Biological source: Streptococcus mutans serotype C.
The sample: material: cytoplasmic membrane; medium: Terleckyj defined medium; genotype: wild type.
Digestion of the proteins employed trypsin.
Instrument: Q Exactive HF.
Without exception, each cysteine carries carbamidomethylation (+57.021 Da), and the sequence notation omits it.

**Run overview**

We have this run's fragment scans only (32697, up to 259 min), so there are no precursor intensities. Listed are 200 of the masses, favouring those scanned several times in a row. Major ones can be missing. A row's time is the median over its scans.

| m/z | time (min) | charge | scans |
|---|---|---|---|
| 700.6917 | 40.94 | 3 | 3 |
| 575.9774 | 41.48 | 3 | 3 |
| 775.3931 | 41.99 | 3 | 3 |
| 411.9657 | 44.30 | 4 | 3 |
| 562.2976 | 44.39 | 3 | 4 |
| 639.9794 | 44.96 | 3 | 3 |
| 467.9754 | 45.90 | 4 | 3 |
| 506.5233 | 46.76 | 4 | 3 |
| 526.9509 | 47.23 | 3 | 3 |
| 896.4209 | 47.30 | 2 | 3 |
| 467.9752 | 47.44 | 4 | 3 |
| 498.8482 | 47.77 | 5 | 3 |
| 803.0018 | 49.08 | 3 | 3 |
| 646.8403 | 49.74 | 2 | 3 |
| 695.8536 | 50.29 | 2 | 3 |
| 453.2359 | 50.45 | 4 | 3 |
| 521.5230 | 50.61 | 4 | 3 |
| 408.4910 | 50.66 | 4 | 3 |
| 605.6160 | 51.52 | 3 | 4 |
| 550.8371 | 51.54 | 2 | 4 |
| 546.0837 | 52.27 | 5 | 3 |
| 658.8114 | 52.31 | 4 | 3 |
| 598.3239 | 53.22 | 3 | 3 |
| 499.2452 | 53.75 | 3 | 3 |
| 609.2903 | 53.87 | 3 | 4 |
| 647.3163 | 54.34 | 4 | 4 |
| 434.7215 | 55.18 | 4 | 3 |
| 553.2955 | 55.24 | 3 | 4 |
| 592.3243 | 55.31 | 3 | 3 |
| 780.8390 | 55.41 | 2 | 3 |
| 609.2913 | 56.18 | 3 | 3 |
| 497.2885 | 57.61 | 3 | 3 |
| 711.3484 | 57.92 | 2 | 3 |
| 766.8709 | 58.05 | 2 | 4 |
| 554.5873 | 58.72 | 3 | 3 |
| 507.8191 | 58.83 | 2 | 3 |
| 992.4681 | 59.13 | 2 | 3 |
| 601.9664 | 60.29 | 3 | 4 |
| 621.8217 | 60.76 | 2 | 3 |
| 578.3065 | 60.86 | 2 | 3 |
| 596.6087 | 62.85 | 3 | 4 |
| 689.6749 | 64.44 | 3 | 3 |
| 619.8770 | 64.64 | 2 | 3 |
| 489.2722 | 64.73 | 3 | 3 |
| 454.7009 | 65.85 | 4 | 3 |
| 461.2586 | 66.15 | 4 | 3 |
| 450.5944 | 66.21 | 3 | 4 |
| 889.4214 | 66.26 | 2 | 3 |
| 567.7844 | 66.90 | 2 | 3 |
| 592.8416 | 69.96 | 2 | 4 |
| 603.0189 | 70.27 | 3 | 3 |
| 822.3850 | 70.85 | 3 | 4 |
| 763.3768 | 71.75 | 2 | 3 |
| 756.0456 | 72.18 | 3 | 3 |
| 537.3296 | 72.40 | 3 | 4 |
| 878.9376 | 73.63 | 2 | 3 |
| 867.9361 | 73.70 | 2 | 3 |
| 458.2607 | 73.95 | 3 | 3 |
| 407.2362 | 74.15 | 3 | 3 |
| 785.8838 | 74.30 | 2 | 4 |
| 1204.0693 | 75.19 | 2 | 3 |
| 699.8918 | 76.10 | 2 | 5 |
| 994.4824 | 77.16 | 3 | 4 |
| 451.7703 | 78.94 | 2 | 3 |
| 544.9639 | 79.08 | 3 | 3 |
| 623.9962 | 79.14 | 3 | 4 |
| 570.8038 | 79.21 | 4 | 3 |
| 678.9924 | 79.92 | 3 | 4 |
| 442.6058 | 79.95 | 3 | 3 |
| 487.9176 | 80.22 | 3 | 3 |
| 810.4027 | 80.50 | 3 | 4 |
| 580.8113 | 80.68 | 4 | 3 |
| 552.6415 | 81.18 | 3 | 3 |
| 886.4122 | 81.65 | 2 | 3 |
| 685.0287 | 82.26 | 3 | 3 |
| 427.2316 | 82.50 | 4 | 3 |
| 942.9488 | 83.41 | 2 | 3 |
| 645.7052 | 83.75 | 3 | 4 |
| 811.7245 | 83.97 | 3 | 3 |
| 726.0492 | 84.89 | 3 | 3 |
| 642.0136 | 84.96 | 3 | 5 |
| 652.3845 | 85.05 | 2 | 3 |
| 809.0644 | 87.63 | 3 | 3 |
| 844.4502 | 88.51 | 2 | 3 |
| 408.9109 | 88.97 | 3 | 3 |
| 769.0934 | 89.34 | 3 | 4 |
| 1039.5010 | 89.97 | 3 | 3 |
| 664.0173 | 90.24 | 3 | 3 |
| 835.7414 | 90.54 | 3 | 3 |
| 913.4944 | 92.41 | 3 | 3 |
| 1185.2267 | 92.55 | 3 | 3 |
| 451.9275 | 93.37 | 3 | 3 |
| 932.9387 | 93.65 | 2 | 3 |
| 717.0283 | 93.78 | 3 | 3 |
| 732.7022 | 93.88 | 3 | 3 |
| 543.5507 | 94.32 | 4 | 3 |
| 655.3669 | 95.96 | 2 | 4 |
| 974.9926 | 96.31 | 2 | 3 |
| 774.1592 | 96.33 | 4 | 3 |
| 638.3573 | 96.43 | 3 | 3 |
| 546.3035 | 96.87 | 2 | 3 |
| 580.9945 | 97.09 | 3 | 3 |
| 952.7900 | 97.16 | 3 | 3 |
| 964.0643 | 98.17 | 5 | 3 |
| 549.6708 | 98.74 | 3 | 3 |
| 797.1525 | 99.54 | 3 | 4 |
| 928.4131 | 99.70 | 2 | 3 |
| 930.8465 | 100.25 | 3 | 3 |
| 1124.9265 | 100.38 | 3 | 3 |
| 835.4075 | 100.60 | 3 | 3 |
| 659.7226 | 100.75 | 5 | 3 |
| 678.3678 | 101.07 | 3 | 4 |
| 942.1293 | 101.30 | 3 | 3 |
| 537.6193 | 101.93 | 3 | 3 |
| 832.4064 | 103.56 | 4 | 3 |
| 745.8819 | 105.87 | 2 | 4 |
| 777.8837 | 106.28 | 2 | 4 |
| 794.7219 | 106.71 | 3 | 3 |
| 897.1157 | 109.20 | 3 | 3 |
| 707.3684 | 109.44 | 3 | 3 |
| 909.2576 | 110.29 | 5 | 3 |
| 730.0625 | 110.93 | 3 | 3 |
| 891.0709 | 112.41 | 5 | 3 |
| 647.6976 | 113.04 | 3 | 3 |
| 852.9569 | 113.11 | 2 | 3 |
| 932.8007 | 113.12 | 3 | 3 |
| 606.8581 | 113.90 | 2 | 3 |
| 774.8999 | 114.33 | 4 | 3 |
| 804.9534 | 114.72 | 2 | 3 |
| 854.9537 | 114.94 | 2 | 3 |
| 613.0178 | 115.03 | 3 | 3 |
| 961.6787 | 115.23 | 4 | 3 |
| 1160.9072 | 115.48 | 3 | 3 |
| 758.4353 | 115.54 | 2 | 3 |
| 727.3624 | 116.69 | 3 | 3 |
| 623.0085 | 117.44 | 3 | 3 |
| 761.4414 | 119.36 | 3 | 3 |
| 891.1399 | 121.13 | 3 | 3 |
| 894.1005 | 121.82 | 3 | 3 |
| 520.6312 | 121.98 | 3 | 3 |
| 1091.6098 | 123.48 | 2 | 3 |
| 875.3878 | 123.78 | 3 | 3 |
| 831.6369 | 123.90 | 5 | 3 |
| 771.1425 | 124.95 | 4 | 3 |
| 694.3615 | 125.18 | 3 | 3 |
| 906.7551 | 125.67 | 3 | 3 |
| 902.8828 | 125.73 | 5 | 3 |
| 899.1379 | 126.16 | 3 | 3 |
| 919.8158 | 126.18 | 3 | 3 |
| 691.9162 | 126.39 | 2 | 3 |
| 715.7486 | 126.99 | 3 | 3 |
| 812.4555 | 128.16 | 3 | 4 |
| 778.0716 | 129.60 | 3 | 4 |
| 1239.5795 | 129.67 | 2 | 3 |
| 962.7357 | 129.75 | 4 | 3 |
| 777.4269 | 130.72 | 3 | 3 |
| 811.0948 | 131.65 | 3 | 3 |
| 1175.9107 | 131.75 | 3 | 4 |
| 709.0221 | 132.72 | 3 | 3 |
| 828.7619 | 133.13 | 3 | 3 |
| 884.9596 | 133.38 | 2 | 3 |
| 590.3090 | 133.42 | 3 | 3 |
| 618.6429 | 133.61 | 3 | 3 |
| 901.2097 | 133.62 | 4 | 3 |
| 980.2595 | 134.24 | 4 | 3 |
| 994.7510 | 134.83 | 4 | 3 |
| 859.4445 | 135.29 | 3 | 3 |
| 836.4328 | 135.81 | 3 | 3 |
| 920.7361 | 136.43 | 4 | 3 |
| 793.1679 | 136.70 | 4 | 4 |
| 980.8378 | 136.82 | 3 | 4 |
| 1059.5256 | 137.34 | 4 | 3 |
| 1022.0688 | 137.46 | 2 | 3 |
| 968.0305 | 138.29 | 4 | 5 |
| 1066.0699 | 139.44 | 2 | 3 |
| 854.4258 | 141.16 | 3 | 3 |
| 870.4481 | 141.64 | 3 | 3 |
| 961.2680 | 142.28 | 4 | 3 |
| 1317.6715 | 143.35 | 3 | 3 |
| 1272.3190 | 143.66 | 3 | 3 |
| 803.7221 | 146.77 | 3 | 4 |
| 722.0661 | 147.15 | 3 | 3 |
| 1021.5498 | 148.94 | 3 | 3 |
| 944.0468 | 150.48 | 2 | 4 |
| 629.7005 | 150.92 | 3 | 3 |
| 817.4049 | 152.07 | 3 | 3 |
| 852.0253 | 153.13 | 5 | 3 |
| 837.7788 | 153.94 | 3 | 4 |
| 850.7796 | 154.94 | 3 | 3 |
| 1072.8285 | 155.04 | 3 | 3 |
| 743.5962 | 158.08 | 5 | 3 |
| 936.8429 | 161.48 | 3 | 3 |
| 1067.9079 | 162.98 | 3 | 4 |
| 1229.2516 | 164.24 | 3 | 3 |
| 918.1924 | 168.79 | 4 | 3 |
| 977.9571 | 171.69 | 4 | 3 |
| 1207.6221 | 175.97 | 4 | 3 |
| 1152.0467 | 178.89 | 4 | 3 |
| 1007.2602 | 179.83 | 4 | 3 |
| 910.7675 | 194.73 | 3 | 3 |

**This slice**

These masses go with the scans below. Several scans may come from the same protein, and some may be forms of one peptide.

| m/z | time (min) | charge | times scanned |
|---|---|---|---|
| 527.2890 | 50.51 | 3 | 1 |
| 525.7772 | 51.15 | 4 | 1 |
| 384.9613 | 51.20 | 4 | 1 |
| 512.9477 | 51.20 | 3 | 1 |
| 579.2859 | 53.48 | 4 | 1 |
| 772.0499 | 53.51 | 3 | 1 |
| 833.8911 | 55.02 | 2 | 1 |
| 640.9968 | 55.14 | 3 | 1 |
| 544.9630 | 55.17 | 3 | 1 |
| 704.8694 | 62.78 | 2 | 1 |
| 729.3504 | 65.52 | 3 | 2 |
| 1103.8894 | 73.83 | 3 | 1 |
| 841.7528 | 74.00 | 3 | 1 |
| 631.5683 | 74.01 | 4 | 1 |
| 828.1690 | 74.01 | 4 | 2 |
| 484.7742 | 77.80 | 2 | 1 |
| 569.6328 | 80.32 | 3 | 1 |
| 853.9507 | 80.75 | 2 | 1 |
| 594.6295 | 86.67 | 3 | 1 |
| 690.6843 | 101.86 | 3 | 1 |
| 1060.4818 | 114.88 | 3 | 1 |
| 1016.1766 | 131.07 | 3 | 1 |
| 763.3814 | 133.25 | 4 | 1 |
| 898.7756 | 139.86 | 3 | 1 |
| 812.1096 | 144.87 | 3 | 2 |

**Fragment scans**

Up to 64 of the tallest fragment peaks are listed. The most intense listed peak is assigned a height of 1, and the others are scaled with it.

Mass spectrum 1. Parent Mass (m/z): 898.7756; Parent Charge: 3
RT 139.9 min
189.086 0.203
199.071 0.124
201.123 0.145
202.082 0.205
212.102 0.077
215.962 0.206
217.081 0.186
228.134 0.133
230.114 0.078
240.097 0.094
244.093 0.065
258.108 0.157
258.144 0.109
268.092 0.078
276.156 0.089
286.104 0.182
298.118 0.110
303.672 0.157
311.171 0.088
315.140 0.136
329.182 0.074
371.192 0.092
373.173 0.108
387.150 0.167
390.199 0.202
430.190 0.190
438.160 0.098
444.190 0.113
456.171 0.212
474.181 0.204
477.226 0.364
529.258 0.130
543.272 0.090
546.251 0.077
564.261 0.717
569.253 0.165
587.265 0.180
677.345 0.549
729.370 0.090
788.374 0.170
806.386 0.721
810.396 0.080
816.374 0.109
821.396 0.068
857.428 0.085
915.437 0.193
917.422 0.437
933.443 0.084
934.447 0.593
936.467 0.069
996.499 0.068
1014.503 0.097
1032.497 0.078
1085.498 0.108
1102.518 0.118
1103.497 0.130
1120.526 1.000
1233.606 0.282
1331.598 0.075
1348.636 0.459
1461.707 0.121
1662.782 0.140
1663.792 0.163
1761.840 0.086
Peak annotations:
y2 +EK	276.156
y3 +N	390.199
y4 +S	477.226
y5 +S	564.261
y6 +L	677.345
y7 +E	806.386
y8 +Q	934.447
y9 +W	1120.526
y11 +DI	1348.636
y13^2 +NL	788.374
y14 +S	1662.782
y15 +V	1761.840
b2 +DT	217.081
b9	933.443
b12 +VSN	1233.606
b14 +LD	1461.707
y2-H2O	258.144
y3-NH3	373.173
y4-H2O^2	230.114
y5-H2O	546.251
y8-NH3	917.422
y9-NH3	1103.497
y11-NH3	1331.598
b2-H2O	199.071
b3-H2O	286.104
b4-H2O	387.150
b5-H2O	474.181
b6-H2O	587.265
b8-H2O	816.374
b9-H2O	915.437
b10-H2O	1014.503
b11-NH3	1102.518
a2	189.086
SI internal	201.123
SN internal	202.082
NL internal	228.134
QE-H2O internal	240.097
NE internal	244.093
QE internal	258.108
SIQ-H2O internal	311.171
SIQ internal	329.182
QEL internal	371.192
SNLD internal	430.190
WQE internal	444.190
y14 isotope	1663.792
First choice: DTSTSIQTVVSNLDIWQELSSNEK (0.99)
Protein: ATP-binding cassette domain-containing protein (IGS65_001580, A0AAX1K491)

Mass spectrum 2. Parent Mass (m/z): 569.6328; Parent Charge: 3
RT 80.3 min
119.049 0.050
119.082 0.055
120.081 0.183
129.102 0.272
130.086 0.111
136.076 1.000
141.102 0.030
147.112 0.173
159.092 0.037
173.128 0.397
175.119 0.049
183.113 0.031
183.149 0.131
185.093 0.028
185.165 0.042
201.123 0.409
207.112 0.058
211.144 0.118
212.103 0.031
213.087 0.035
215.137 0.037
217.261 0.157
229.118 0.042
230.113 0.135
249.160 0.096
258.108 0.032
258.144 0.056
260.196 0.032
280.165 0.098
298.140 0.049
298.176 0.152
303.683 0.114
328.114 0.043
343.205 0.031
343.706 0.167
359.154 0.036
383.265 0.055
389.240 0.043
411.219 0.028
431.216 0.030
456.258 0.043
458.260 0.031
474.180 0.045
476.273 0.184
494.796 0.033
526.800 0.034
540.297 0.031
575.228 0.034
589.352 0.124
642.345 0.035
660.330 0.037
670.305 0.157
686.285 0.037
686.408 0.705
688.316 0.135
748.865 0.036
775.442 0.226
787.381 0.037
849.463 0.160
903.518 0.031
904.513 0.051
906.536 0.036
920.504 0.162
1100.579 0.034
Peak annotations:
y1 +K	147.112
y3 +IE	389.240
y4 +S	476.273
y5 +L	589.352
y6 +P	686.408
y6^2	343.706
y7 +Y	849.463
y8 +A	920.504
b2 +TQ	230.113
b3 +E	359.154
b4 +D	474.180
b5 +T	575.228
b6 +L	688.316
b7 +V	787.381
y1-H2O	129.102
y1-NH3	130.086
y2-H2O	258.144
y4-H2O	458.260
b2-H2O	212.103
b2-NH3	213.087
b6-H2O	670.305
LS-CO internal	173.128
LS-H2O internal	183.113
PL-CO internal	183.149
LS internal	201.123
PL internal	211.144
TL internal	215.137
QE internal	258.108
PLS-H2O internal	280.165
PLS internal	298.176
PLSIE internal	540.297
imm. Y	136.076
First choice: TQEDTLVAYPLSIEK (0.99)
Protein: ATP-binding cassette domain-containing protein (IGS65_001580, A0AAX1K491)

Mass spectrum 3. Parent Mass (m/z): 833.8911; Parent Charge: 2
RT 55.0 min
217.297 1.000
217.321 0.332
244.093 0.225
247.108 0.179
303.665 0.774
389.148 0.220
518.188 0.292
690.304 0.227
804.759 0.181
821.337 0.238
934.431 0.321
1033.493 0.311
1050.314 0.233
Peak annotations:
y6	690.304
y7 +M	821.337
y8 +L	934.431
y9 +V	1033.493
b3-NH3	389.148
b4-NH3	518.188
First choice: QYNEVVLMADENNK (0.90)
Protein: ATP-binding cassette domain-containing protein (IGS65_001580, A0AAX1K491)

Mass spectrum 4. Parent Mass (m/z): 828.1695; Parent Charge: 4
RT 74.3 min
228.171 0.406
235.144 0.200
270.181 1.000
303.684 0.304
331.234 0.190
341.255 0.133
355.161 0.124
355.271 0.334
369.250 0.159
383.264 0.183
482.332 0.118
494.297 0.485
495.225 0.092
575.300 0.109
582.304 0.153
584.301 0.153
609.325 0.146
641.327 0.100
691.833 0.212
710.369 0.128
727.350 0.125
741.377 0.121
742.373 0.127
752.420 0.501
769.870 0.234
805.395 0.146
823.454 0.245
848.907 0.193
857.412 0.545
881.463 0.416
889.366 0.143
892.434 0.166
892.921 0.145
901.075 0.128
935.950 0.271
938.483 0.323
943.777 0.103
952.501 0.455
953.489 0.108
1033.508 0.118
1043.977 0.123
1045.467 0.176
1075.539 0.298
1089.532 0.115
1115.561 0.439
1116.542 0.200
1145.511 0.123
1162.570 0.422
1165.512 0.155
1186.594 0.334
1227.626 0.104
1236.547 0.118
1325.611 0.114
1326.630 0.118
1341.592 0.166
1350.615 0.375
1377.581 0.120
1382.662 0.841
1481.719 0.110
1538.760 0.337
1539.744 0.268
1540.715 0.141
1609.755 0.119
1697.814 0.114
Peak annotations:
y3 +LAK	331.234
y4 +Y	494.297
y5 +D	609.325
y6 +T	710.369
y7 +L	823.454
y8 +D	938.483
y9 +H	1075.539
y10 +S	1162.570
y12 +GY	1382.662
y12^2	691.833
y13 +V	1481.719
y13^2	741.377
y14 +G	1538.760
y14^2	769.870
y15^2 +A	805.395
y16^2 +S	848.907
y17^2 +S	892.434
y18^2 +S	935.950
y20^2 +SE	1043.977
y26^2	1350.615
b3 +IVG	270.181
b4 +I	383.264
b5 +V	482.332
b24^2	1186.594
y26-H2O^2	1341.592
y30-NH3^2	1540.715
a4	355.271
VK internal	228.171
IVK internal	341.255
PQE internal	355.161
VGIV internal	369.250
First choice: IVGIVKPQEGTTSESSSAGVGYSHDLTDYLAK (0.99)
Protein: ATP-binding cassette domain-containing protein (IGS65_001580, A0AAX1K491)

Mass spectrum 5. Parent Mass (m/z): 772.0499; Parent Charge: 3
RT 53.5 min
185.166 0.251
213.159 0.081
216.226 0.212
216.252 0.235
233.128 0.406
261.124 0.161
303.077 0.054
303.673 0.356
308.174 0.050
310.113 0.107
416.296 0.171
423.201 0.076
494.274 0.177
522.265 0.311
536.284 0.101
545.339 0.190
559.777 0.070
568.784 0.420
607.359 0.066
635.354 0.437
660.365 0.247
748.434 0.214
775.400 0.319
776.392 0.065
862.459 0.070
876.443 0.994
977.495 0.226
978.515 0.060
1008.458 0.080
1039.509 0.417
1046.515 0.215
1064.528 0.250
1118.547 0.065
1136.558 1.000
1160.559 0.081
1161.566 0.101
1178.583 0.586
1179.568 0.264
Peak annotations:
y3 +IRK	416.296
y4 +E	545.339
y5 +D	660.365
y6 +D	775.400
y7 +T	876.443
y8 +Y	1039.509
y9 +P	1136.558
y9^2	568.784
b2 +VL	213.159
b5 +DGH	522.265
b6 +I	635.354
b7 +I	748.434
b9 +ND	977.495
b10 +S	1064.528
b11 +N	1178.583
y9-H2O	1118.547
y9-H2O^2	559.777
b10-H2O	1046.515
b11-H2O	1160.559
b11-NH3	1161.566
a2	185.166
a5	494.274
a6	607.359
PY-CO internal	233.128
PY internal	261.124
GHI internal	308.174
DGH internal	310.113
LDGH internal	423.201
First choice: VLDGHIINDSNPYTDDEIRK (0.99)
Protein: ATP-binding cassette domain-containing protein (IGS65_001580, A0AAX1K491)

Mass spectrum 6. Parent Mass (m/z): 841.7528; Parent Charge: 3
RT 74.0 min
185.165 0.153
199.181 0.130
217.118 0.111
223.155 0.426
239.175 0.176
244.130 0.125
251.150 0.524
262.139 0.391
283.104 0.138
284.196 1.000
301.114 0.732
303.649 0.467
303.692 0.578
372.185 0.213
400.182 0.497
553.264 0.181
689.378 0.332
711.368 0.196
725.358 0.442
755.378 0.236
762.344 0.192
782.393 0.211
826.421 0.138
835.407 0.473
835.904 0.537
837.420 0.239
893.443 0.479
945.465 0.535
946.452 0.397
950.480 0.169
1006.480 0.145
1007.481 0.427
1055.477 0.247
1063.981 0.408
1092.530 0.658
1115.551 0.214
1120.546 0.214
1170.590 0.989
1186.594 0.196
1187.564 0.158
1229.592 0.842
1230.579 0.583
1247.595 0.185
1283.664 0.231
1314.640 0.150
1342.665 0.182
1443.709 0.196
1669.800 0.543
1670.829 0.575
Peak annotations:
y2 +DK	262.139
y6	711.368
y7 +A	782.393
y8 +Y	945.465
y9 +F	1092.530
y10 +H	1229.592
y11 +I	1342.665
y12 +T	1443.709
y14 +PE	1669.800
y14^2	835.407
y17^2 +NNN	1006.480
y18^2 +D	1063.981
y19^2 +I	1120.546
b3 +IGI	284.196
b17^2	950.480
y2-H2O	244.130
y14-H2O^2	826.421
y18-NH3^2	1055.477
b8-NH3	837.420
PETIHF internal	725.358
y14^2 isotope	835.904
First choice: IGIIDNNNPETIHFYASSFKDK (0.99)
Protein: ATP-binding cassette domain-containing protein (IGS65_001580, A0AAX1K491)

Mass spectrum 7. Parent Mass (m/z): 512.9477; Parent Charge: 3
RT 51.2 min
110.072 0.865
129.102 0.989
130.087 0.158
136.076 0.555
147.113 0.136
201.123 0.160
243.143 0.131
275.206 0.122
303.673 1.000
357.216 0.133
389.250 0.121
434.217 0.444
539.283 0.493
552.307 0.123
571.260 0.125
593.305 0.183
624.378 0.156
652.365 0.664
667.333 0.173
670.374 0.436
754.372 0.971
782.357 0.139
Peak annotations:
y1 +K	147.113
y2 +K	275.206
y3 +N	389.250
y4 +Y	552.307
y5 +D	667.333
y6 +S	754.372
b6	670.374
y1-H2O	129.102
y1-NH3	130.087
b5-H2O	539.283
b6-H2O	652.365
IS internal	201.123
NK internal	243.143
imm. Y	136.076
First choice: EALKDLISDYNKK (0.99)
Protein: ATP-binding cassette domain-containing protein (IGS65_001580, A0AAX1K491)

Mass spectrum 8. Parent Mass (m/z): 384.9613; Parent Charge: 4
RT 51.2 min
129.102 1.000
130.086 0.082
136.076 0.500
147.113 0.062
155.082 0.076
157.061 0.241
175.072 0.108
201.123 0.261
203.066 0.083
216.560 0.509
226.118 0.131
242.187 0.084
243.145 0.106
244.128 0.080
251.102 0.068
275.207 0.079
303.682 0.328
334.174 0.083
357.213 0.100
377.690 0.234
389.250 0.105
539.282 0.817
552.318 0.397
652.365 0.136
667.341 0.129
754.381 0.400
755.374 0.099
Same neutral mass as scan 7, at another charge and at about the same time. Shared peaks include scan 7's y1, y2, y3, y4 and y5.
Peak annotations:
y1 +K	147.113
y2 +K	275.207
y3 +N	389.250
y4 +Y	552.318
y5 +D	667.341
y5^2	334.174
y6^2 +S	377.690
y1-H2O	129.102
y1-NH3	130.086
b5-H2O	539.282
b6-H2O	652.365
SD-CO internal	175.072
IS internal	201.123
SD internal	203.066
LK internal	242.187
NK internal	243.145
KD internal	244.128
LKD internal	357.213
imm. Y	136.076
First choice: EALKDLISDYNKK (0.99)
Protein: ATP-binding cassette domain-containing protein (IGS65_001580, A0AAX1K491)

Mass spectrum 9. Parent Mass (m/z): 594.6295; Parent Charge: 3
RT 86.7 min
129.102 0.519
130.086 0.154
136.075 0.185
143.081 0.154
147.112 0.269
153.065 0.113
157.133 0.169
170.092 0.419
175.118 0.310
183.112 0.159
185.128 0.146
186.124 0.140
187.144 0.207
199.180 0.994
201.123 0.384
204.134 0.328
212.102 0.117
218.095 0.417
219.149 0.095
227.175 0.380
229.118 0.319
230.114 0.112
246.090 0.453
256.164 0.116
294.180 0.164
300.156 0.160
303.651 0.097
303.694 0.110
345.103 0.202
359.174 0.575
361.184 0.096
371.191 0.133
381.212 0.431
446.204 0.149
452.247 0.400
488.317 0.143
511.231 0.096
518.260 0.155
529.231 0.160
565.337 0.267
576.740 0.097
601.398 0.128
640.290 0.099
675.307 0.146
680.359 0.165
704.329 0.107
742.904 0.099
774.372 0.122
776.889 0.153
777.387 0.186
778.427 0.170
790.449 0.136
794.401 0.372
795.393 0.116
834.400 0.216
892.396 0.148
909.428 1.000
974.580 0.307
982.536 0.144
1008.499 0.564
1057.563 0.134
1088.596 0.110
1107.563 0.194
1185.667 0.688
Peak annotations:
y1 +K	147.112
y2 +F	294.180
y3 +S	381.212
y4 +A	452.247
y5 +L	565.337
y6 +D	680.359
y7 +N	794.401
y8 +D	909.428
y9 +V	1008.499
y10 +V	1107.563
b2 +NM	246.090
b3 +I	359.174
b4 +S	446.204
b6 +TQ	675.307
b7 +V	774.372
y1-H2O	129.102
y1-NH3	130.086
y8-NH3	892.396
a2	218.095
DLA internal	300.156
DND internal	345.103
First choice: NMISTQVVDNDLASFK (0.99)
Protein: ATP-binding cassette domain-containing protein (IGS65_001580, A0AAX1K491)

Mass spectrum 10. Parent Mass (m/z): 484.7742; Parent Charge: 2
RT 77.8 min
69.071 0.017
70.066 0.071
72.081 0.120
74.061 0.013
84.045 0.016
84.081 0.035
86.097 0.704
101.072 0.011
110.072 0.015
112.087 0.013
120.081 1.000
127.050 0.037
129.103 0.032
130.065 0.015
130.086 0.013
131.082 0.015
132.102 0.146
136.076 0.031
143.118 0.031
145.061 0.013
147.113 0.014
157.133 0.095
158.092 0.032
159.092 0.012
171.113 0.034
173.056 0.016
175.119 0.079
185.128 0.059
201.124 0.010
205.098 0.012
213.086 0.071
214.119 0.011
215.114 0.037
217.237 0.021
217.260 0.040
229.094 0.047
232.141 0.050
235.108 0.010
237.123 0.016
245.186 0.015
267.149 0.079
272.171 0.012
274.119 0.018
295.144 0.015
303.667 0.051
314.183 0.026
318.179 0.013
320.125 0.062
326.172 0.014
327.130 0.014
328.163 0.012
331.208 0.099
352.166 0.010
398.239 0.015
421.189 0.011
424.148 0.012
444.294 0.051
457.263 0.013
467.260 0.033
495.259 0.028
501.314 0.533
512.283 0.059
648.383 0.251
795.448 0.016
Peak annotations:
y1 +L	132.102
y2 +I	245.186
y4 +PD	457.263
b2 +AL	185.128
b4 +VN	398.239
b5 +N	512.283
b5-NH3	495.259
a2	157.133
PDI internal	326.172
NPD internal	327.130
VNN internal	328.163
imm. P	70.066
imm. V	72.081
imm. L/I	86.097
First choice: ALVNNPDIL (0.70); or something else (0.30)
Protein: ATP-binding cassette domain-containing protein (IGS65_001580, A0AAX1K491), if the peptide is right

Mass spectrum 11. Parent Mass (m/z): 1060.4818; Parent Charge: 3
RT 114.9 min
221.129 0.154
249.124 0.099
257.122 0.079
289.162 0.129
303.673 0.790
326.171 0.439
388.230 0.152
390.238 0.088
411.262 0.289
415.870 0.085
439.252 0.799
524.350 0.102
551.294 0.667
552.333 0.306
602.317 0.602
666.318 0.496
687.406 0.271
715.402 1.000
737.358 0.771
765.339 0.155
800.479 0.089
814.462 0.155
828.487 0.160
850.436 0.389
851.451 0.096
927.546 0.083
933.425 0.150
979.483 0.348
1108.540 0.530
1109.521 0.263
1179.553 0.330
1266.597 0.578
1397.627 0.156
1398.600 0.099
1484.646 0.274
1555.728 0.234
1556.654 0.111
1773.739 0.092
Peak annotations:
y2 +NR	289.162
y3 +V	388.230
y4 +Y	551.294
y5 +D	666.318
y6 +A	737.358
y7 +L	850.436
y8 +E	979.483
y9 +E	1108.540
y10 +A	1179.553
y11 +S	1266.597
y12 +M	1397.627
y13 +S	1484.646
y14 +A	1555.728
b2 +TF	249.124
b7	765.339
b9-H2O	933.425
a2	221.129
QQ internal	257.122
First choice: TFSSDNLSVQQQASMASMSAEELADYVNR (0.99)
Protein: ATP-binding cassette domain-containing protein (IGS65_001580, A0AAX1K491)

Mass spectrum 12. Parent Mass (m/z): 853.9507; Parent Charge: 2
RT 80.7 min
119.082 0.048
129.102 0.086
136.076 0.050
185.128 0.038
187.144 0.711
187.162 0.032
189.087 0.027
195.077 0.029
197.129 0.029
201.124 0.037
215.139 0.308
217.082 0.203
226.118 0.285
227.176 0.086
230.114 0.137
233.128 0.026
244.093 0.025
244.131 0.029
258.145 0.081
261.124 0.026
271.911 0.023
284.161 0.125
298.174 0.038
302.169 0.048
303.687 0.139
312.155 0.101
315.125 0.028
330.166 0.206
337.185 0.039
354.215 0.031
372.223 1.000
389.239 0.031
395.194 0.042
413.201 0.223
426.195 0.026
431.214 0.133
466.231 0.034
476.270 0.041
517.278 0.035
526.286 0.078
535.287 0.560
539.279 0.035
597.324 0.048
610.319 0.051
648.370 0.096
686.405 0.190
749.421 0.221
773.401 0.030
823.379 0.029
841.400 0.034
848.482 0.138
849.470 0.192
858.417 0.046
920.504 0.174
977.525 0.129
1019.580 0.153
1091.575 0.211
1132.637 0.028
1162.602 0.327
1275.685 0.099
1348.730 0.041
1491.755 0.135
The same neutral mass as scan 2, at another charge and at about the same time. Shared peaks include scan 2's b2, y3, y4, y6, y7 and y8.
Peak annotations:
y3 +IEK	389.239
y4 +S	476.270
y6 +PL	686.405
y7 +Y	849.470
y8 +A	920.504
y9 +V	1019.580
y12 +DTL	1348.730
b2 +TQ	230.114
b8	858.417
y1-H2O	129.102
y2-H2O	258.145
imm. Y	136.076
First choice: TQEDTLVAYPLSIEK (0.90)
Protein: ATP-binding cassette domain-containing protein (IGS65_001580, A0AAX1K491)
Apparently also in the isolation window: TLSELANEVTIYPQK (2+, m/z 853.45): b2 215.139, b3 302.169, y3 372.223, b4 431.214, y4 535.287, y5 648.370, y6 749.421, y7 848.482, y8 977.525, y9 1091.575, y10 1162.602, y11 1275.685, y13 1491.755

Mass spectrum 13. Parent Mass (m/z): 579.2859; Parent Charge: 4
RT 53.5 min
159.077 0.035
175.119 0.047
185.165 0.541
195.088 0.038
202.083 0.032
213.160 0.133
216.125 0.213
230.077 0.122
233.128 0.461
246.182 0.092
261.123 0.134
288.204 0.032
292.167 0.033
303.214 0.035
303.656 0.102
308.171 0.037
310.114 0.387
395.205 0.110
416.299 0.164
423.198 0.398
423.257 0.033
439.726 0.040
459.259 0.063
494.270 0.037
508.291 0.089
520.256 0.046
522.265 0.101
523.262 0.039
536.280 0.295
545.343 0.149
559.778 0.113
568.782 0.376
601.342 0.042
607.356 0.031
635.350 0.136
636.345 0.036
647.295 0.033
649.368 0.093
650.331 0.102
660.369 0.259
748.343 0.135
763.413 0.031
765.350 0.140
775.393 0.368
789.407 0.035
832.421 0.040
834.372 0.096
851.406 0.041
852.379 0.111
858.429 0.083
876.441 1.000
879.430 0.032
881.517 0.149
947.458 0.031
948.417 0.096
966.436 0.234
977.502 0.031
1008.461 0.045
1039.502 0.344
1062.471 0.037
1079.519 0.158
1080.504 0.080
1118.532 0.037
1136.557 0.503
Same neutral mass as scan 5, at another charge and at about the same time. Shared peaks include scan 5's y3, y4, y5, y6, y7, y8, y9 and y9^2.
Peak annotations:
y2 +RK	303.214
y3 +I	416.299
y4 +E	545.343
y5 +D	660.369
y6 +D	775.393
y7 +T	876.441
y8 +Y	1039.502
y8^2	520.256
y9 +P	1136.557
y9^2	568.782
b2 +VL	213.160
b5 +DGH	522.265
b6 +I	635.350
b9 +IND	977.502
y7-H2O	858.429
y9-H2O^2	559.778
a2	185.165
a5	494.270
a6	607.356
GH internal	195.088
SN internal	202.083
ND internal	230.077
PY-CO internal	233.128
PY internal	261.123
GHI internal	308.171
DGH internal	310.114
LDGH internal	423.198
First choice: VLDGHIINDSNPYTDDEIRK (0.99)
Protein: ATP-binding cassette domain-containing protein (IGS65_001580, A0AAX1K491)

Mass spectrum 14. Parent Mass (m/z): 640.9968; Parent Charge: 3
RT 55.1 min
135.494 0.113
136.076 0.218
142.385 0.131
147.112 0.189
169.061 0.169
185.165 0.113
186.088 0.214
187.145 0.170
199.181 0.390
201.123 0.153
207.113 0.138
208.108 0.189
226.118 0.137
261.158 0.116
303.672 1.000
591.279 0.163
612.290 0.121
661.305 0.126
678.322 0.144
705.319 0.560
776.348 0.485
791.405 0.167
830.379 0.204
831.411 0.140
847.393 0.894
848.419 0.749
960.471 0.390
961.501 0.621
Peak annotations:
y1 +K	147.112
y2 +N	261.158
y5 +SNE	591.279
y6 +N	705.319
y7 +A	776.348
y8 +A	847.393
y9 +L	960.471
b6	678.322
b7 +I	791.405
b8 +G	848.419
b9 +L	961.501
y8-NH3	830.379
b6-NH3	661.305
b8-NH3	831.411
AN internal	186.088
First choice: SSNKNFIGLLAANSNENK (0.99)
Protein: ATP-binding cassette domain-containing protein (IGS65_001580, A0AAX1K491)

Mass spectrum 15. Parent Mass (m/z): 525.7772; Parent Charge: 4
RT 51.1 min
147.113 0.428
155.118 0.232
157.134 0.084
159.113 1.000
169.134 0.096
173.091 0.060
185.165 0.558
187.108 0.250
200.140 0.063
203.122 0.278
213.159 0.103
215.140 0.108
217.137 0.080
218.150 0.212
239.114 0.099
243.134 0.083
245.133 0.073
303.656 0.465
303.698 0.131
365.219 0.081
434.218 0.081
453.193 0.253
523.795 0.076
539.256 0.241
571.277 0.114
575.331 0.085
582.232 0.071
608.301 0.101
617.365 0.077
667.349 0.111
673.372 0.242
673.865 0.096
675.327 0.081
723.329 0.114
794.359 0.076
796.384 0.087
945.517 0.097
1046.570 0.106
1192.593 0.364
Peak annotations:
y4	539.256
y5 +K	667.349
y7^2 +AE	434.218
y10 +PDL	1192.593
b2 +LV	213.159
a2	185.165
First choice: LVIMVTHNPDLAEKYSNR (0.90)
Protein: ATP-binding cassette domain-containing protein (IGS65_001580, A0AAX1K491)

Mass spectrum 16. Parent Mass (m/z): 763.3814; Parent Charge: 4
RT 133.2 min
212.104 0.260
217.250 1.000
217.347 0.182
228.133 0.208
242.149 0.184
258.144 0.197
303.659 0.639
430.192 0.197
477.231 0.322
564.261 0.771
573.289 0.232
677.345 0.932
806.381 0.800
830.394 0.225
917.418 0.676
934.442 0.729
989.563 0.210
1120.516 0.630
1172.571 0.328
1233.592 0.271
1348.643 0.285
Relative to scan 1, the neutral mass is about 356.19 Da heavier. Shared peaks include scan 1's y4, y5, y6, y7, y8, y9 and y11.
Peak annotations:
y4	477.231
y5 +S	564.261
y6 +L	677.345
y7 +E	806.381
y8 +Q	934.442
y9 +W	1120.516
y10 +I	1233.592
y11 +D	1348.643
b5	573.289
y2-H2O	258.144
y8-NH3	917.418
b8-H2O	830.394
b11-H2O	1172.571
NL internal	228.133
IQ internal	242.149
SNLD internal	430.192
First choice: DLKDTSTSIQTVVSNLDIWQELSSNEK (0.90)
Protein: ATP-binding cassette domain-containing protein (IGS65_001580, A0AAX1K491)

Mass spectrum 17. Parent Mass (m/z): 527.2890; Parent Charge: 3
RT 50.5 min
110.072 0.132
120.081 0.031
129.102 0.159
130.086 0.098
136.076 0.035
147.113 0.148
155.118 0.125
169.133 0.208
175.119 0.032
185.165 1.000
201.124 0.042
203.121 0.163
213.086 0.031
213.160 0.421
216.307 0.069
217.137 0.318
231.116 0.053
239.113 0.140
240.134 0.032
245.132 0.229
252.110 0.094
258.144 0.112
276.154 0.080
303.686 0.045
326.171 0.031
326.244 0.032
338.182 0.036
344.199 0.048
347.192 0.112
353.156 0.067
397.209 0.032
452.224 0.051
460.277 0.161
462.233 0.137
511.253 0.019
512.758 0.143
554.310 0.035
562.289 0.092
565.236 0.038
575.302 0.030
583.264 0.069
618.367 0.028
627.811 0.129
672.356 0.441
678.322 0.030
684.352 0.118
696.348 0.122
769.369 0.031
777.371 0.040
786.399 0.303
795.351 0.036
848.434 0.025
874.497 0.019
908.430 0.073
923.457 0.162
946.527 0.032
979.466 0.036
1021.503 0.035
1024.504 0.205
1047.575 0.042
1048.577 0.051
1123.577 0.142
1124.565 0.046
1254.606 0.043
Against scan 15, the neutral mass is about 520.23 Da lighter. Recurring here: that scan's b2. Shifted by that mass: that scan's y5 to 147.113 (y1 here), y10 to 672.356 (y6 here).
Peak annotations:
y1 +K	147.113
y2 +E	276.154
y3 +A	347.192
y4 +L	460.277
y5 +D	575.302
y6 +P	672.356
y7 +N	786.399
y8 +H	923.457
y8^2	462.233
y9 +T	1024.504
y9^2	512.758
y10 +V	1123.577
y10^2	562.289
y11 +M	1254.606
y11^2	627.811
y12^2 +I	684.352
b2 +LV	213.160
b3 +I	326.244
y1-H2O	129.102
y1-NH3	130.086
y2-H2O	258.144
y7-NH3	769.369
a2	185.165
VT internal	201.124
MV-CO internal	203.121
PD internal	213.086
IM-CO internal	217.137
MV internal	231.116
TH internal	239.113
IM internal	245.132
HN internal	252.110
PDL internal	326.171
VTH internal	338.182
VIM internal	344.199
THN internal	353.156
PDLA internal	397.209
VTHN internal	452.224
imm. H	110.072
First choice: LVIMVTHNPDLAEK (0.99)
Protein: ATP-binding cassette domain-containing protein (IGS65_001580, A0AAX1K491)

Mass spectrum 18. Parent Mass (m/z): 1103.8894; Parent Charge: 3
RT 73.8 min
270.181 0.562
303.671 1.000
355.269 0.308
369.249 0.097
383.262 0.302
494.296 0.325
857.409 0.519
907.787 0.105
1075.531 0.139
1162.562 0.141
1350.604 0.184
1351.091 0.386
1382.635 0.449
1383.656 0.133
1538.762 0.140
Same neutral mass as scan 4, at another charge and at about the same time. The peaks in common include that scan's b3, b4, y4, y9, y10, y12, y14 and y26^2.
Peak annotations:
y4	494.296
y9	1075.531
y10 +S	1162.562
y12 +GY	1382.635
y14 +GV	1538.762
y26^2	1350.604
b3 +IVG	270.181
b4 +I	383.262
a4	355.269
VGIV internal	369.249
First choice: IVGIVKPQEGTTSESSSAGVGYSHDLTDYLAK (0.90)
Protein: ATP-binding cassette domain-containing protein (IGS65_001580, A0AAX1K491)

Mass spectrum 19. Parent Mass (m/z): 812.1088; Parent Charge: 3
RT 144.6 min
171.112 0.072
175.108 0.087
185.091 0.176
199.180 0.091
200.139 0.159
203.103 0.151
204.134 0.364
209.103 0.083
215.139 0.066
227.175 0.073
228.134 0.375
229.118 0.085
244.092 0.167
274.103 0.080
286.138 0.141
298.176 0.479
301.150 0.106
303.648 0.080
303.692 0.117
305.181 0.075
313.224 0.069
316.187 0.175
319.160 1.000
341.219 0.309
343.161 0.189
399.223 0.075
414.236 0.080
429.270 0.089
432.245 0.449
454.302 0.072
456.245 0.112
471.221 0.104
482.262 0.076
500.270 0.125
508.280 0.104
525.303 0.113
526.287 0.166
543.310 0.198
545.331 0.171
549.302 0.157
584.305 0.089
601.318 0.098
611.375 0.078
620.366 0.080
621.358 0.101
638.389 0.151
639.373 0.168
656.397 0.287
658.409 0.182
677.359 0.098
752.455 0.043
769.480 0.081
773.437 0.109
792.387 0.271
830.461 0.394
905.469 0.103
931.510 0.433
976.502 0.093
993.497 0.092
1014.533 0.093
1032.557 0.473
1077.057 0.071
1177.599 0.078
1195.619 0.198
Peak annotations:
y2 +GK	204.134
y3 +N[Deamidated]	319.160
y4 +I	432.245
y5 +L	545.331
y6 +L	658.409
y7 +D	773.437
y8 +G	830.461
y9 +T	931.510
y10 +T	1032.557
y11 +Y	1195.619
b2 +TT	203.103
b3 +L	316.187
b4 +L	429.270
b5 +N	543.310
b6 +I	656.397
b7 +I	769.480
y3-H2O	301.150
y4-H2O	414.236
y11-H2O	1177.599
b2-H2O	185.091
b3-H2O	298.176
b5-H2O	525.303
b5-NH3	526.287
b6-H2O	638.389
b6-NH3	639.373
b7-NH3	752.455
a2	175.108
IG internal	171.112
LL-CO internal	199.180
LN-CO internal	200.139
TL internal	215.139
LL internal	227.175
LN internal	228.134
LD internal	229.118
DQ internal	244.092
TGD internal	274.103
GLD internal	286.138
LLN internal	341.219
GGLD internal	343.161
GDLL internal	399.223
LLNI internal	454.302
First choice: TTLLNIIGGLDQYTTGDLLIN[Deamidated]GK (0.99)
Protein: ATP-binding cassette domain-containing protein (IGS65_001580, A0AAX1K491)

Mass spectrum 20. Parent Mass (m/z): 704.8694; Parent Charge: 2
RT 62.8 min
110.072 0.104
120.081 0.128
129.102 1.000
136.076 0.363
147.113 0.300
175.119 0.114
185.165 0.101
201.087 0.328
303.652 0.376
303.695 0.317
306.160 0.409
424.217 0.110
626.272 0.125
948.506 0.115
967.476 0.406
Against scan 7, the neutral mass is about 128.10 Da lighter. Shared peaks include scan 7's y1. Shifted by that mass: scan 7's y4 to 424.217 (y3 here), y6 to 626.272 (y5 here).
Peak annotations:
y1 +K	147.113
y3 +YN	424.217
y5 +SD	626.272
y8 +DLI	967.476
b2 +EA	201.087
y1-H2O	129.102
imm. Y	136.076
First choice: EALKDLISDYNK (0.90)
Protein: ATP-binding cassette domain-containing protein (IGS65_001580, A0AAX1K491)

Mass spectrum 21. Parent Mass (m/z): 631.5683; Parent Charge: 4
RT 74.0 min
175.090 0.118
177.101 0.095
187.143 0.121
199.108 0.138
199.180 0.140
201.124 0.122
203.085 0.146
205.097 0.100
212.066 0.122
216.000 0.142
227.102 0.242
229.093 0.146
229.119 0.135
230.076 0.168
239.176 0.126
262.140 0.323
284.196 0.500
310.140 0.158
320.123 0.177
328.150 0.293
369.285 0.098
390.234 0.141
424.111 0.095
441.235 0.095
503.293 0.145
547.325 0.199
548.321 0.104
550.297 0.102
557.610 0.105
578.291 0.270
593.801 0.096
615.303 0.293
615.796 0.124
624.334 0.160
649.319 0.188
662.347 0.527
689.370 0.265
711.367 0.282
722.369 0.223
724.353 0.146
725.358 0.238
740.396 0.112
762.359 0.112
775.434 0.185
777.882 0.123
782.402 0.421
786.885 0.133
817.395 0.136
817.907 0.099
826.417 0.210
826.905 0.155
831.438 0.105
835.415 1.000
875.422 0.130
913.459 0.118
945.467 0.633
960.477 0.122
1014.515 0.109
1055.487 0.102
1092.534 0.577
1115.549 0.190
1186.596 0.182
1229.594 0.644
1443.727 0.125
The same neutral mass as scan 6, at another charge and at about the same time. Recurring here: that scan's y2, y6, y7, y8, y9, y10, y12 and y14^2.
Peak annotations:
y2 +DK	262.140
y3 +K	390.234
y5 +SF	624.334
y6 +S	711.367
y7 +A	782.402
y8 +Y	945.467
y9 +F	1092.534
y10 +H	1229.594
y10^2	615.303
y12 +TI	1443.727
y12^2	722.369
y13^2 +E	786.885
y14^2 +P	835.415
b3 +IGI	284.196
b7	740.396
y13-H2O^2	777.882
y14-NH3^2	826.905
y18-NH3^2	1055.487
PE-CO internal	199.108
ID-CO internal	201.124
PE internal	227.102
NN internal	229.093
ID internal	229.119
DN internal	230.076
PET-H2O internal	310.140
PET internal	328.150
PETI internal	441.235
PETIH internal	578.291
PETIHF internal	725.358
First choice: IGIIDNNNPETIHFYASSFKDK (0.99)
Protein: ATP-binding cassette domain-containing protein (IGS65_001580, A0AAX1K491)

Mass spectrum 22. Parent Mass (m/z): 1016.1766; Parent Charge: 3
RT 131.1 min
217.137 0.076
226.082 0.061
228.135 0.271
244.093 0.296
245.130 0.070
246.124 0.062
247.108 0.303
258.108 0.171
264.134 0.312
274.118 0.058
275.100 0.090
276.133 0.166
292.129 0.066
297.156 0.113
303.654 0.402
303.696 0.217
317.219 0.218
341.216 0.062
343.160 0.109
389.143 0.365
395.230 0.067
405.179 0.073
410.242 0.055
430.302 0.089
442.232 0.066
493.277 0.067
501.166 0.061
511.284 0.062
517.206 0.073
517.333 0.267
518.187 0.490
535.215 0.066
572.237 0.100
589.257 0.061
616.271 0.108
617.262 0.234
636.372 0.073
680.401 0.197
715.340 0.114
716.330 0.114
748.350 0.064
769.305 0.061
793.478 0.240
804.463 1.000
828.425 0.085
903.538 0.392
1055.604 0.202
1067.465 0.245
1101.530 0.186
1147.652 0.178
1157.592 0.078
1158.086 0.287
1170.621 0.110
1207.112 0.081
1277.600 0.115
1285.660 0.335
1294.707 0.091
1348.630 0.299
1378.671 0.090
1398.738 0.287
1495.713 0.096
Peak annotations:
y3 +GIK	317.219
y4 +L	430.302
y5 +S	517.333
y6 +Y	680.401
y7 +L	793.478
y9 +YV	1055.604
y10 +D	1170.621
y11 +D	1285.660
y12 +I	1398.738
y20^2	1157.592
y21^2 +V	1207.112
b2 +QY	292.129
b4 +NE	535.215
b2-H2O	274.118
b2-NH3	275.100
b3-NH3	389.143
b4-H2O	517.206
b4-NH3	518.187
b5-H2O	616.271
b5-NH3	617.262
b6-H2O	715.340
b6-NH3	716.330
b7-H2O	828.425
a2	264.134
LM-CO internal	217.137
NE-H2O internal	226.082
NE internal	244.093
LM internal	245.130
NEV internal	343.160
NEVV internal	442.232
First choice: QYNEVVLMADENNKIDDYVLYSLGIK (0.99)
Protein: ATP-binding cassette domain-containing protein (IGS65_001580, A0AAX1K491)

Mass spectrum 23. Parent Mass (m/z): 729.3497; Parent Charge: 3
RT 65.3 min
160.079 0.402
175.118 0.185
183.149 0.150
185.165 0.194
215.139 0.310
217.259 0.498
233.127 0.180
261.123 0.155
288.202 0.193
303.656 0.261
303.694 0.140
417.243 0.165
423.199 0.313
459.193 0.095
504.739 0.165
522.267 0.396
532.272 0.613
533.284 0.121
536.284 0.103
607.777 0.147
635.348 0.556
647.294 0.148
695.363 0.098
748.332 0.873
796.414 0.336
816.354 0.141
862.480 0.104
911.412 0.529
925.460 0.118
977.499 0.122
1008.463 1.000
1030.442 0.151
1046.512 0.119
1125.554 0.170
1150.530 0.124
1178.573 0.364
Relative to scan 13, this peptide measures about 128.09 Da lighter. Shared peaks include that scan's b5, b6 and b9. Shifted by that mass, divided by the ion's charge: scan 13's y5 to 532.272 (y4 here), y6 to 647.294 (y5 here), y8 to 911.412 (y7 here), y9 to 1008.463 (y8 here), y9^2 to 504.739 (y8^2 here).
Peak annotations:
y1 +R	175.118
y2 +I	288.202
y3 +E	417.243
y4 +D	532.272
y5 +D	647.294
y6 +T	748.332
y7 +Y	911.412
y8 +P	1008.463
y8^2	504.739
b5	522.267
b6 +I	635.348
b8 +IN	862.480
b9 +D	977.499
b11 +SN	1178.573
b10-H2O	1046.512
a2	185.165
PY-CO internal	233.127
PY internal	261.123
LDGH internal	423.199
First choice: VLDGHIINDSNPYTDDEIR (0.99)
Protein: ATP-binding cassette domain-containing protein (IGS65_001580, A0AAX1K491)

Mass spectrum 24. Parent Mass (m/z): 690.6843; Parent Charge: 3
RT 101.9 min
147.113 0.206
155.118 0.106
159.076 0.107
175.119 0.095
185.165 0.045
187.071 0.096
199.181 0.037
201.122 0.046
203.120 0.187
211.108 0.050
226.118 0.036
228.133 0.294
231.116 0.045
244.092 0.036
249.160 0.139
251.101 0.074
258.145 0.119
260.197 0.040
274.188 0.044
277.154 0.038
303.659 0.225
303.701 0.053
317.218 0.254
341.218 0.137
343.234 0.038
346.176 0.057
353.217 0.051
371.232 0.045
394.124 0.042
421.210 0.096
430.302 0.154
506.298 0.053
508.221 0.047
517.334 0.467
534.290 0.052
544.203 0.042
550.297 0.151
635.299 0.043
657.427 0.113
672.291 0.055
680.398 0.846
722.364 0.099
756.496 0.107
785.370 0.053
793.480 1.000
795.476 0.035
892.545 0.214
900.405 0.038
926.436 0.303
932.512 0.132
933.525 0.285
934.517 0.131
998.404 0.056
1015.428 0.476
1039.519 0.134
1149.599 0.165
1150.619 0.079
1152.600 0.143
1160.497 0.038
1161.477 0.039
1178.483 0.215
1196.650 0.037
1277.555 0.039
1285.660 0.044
Compared with scan 22, the neutral mass is about 976.48 Da lighter. Shared peaks include scan 22's y3, y4, y5, y6, y7 and y11.
Peak annotations:
y1 +K	147.113
y2 +I	260.197
y3 +G	317.218
y4 +L	430.302
y5 +S	517.334
y6 +Y	680.398
y7 +L	793.480
y8 +V	892.545
y11 +DDY	1285.660
b2 +AD	187.071
b5 +ENN	544.203
b6 +K	672.291
b7 +I	785.370
b8 +D	900.405
b9 +D	1015.428
b9^2	508.221
b10 +Y	1178.483
b11 +V	1277.555
b9-NH3	998.404
b10-H2O	1160.497
b10-NH3	1161.477
a2	159.076
SL internal	201.122
EN internal	244.092
LY-CO internal	249.160
YS internal	251.101
SLG internal	258.145
LY internal	277.154
DDY internal	394.124
YSLG internal	421.210
First choice: ADENNKIDDYVLYSLGIK (0.99)
Protein: ATP-binding cassette domain-containing protein (IGS65_001580, A0AAX1K491)

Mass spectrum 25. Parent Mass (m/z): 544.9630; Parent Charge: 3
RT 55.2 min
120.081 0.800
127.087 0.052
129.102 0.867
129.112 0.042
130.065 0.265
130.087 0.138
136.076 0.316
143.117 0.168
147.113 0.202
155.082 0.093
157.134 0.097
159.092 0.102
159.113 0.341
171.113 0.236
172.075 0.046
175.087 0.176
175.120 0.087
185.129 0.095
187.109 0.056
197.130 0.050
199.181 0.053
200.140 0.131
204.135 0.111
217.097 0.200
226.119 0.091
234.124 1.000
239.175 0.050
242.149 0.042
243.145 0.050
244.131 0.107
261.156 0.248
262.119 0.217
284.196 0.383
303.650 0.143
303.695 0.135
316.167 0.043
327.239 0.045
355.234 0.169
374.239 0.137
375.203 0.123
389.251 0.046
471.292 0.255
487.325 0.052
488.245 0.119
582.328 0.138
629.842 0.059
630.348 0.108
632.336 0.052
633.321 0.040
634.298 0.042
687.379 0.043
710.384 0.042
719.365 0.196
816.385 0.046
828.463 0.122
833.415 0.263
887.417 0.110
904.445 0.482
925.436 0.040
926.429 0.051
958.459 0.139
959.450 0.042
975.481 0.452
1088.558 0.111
Peak annotations:
y1 +K	147.113
y3 +NK	389.251
y5 +NE	632.336
y6 +S	719.365
y7 +N	833.415
y8 +A	904.445
y9 +A	975.481
y9^2	488.245
y10 +L	1088.558
y12^2 +GL	629.842
b2 +NF	262.119
b3 +I	375.203
y1-H2O	129.102
y1-NH3	130.087
y7-NH3	816.385
y8-NH3	887.417
y9-NH3	958.459
a2	234.124
IG-CO internal	143.117
LA-CO internal	157.134
IG internal	171.113
LA internal	185.129
NK internal	243.145
IGL internal	284.196
GLLA internal	355.234
imm. F	120.081
First choice: NFIGLLAANSNENKK (0.95); or NFIGLLAANSNEKNK (0.05)
Protein: ATP-binding cassette domain-containing protein (IGS65_001580, A0AAX1K491)

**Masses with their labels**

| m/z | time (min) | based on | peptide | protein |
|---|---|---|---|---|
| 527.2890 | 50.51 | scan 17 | LVIMVTHNPDLAEK | ATP-binding cassette domain-containing protein (A0AAX1K491) |
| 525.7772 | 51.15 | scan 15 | LVIMVTHNPDLAEKYSNR | ATP-binding cassette domain-containing protein (A0AAX1K491) |
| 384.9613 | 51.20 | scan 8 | EALKDLISDYNKK | ATP-binding cassette domain-containing protein (A0AAX1K491) |
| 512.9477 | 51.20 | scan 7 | EALKDLISDYNKK | ATP-binding cassette domain-containing protein (A0AAX1K491) |
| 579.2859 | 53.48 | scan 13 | VLDGHIINDSNPYTDDEIRK | ATP-binding cassette domain-containing protein (A0AAX1K491) |
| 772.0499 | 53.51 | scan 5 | VLDGHIINDSNPYTDDEIRK | ATP-binding cassette domain-containing protein (A0AAX1K491) |
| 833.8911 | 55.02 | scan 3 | QYNEVVLMADENNK | ATP-binding cassette domain-containing protein (A0AAX1K491) |
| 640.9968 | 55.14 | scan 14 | SSNKNFIGLLAANSNENK | ATP-binding cassette domain-containing protein (A0AAX1K491) |
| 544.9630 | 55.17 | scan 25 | NFIGLLAANSNENKK | ATP-binding cassette domain-containing protein (A0AAX1K491) |
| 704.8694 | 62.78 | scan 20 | EALKDLISDYNK | ATP-binding cassette domain-containing protein (A0AAX1K491) |
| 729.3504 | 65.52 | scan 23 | VLDGHIINDSNPYTDDEIR | ATP-binding cassette domain-containing protein (A0AAX1K491) |
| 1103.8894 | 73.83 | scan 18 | IVGIVKPQEGTTSESSSAGVGYSHDLTDYLAK | ATP-binding cassette domain-containing protein (A0AAX1K491) |
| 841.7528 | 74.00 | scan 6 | IGIIDNNNPETIHFYASSFKDK | ATP-binding cassette domain-containing protein (A0AAX1K491) |
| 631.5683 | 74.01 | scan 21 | IGIIDNNNPETIHFYASSFKDK | ATP-binding cassette domain-containing protein (A0AAX1K491) |
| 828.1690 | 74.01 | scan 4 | IVGIVKPQEGTTSESSSAGVGYSHDLTDYLAK | ATP-binding cassette domain-containing protein (A0AAX1K491) |
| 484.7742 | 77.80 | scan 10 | ALVNNPDIL (uncertain) | ATP-binding cassette domain-containing protein (A0AAX1K491), if the peptide is right |
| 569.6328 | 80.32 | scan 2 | TQEDTLVAYPLSIEK | ATP-binding cassette domain-containing protein (A0AAX1K491) |
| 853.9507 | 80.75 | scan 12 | TQEDTLVAYPLSIEK | ATP-binding cassette domain-containing protein (A0AAX1K491) |
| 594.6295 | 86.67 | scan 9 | NMISTQVVDNDLASFK | ATP-binding cassette domain-containing protein (A0AAX1K491) |
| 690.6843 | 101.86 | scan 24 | ADENNKIDDYVLYSLGIK | ATP-binding cassette domain-containing protein (A0AAX1K491) |
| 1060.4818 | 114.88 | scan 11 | TFSSDNLSVQQQASMASMSAEELADYVNR | ATP-binding cassette domain-containing protein (A0AAX1K491) |
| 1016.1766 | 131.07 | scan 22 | QYNEVVLMADENNKIDDYVLYSLGIK | ATP-binding cassette domain-containing protein (A0AAX1K491) |
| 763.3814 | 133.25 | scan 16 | DLKDTSTSIQTVVSNLDIWQELSSNEK | ATP-binding cassette domain-containing protein (A0AAX1K491) |
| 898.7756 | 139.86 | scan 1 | DTSTSIQTVVSNLDIWQELSSNEK | ATP-binding cassette domain-containing protein (A0AAX1K491) |
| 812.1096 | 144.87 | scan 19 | TTLLNIIGGLDQYTTGDLLIN[Deamidated]GK | ATP-binding cassette domain-containing protein (A0AAX1K491) |

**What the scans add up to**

- Scans 1, 2, 3, 4, 5, 6, 7, 8, 9, 11, 12, 13, 14, 15, 16, 17, 18, 19, 20, 21, 22, 23, 24 and 25: 19 peptides of ATP-binding cassette domain-containing protein (IGS65_001580, A0AAX1K491). These scans cover residues 45-67, 192-209, 213-232, 293-326, 344-359, 406-432, 448-473, 539-570, 601-629 and 645-679 of its 842 residues. Scan 10 may belong here too.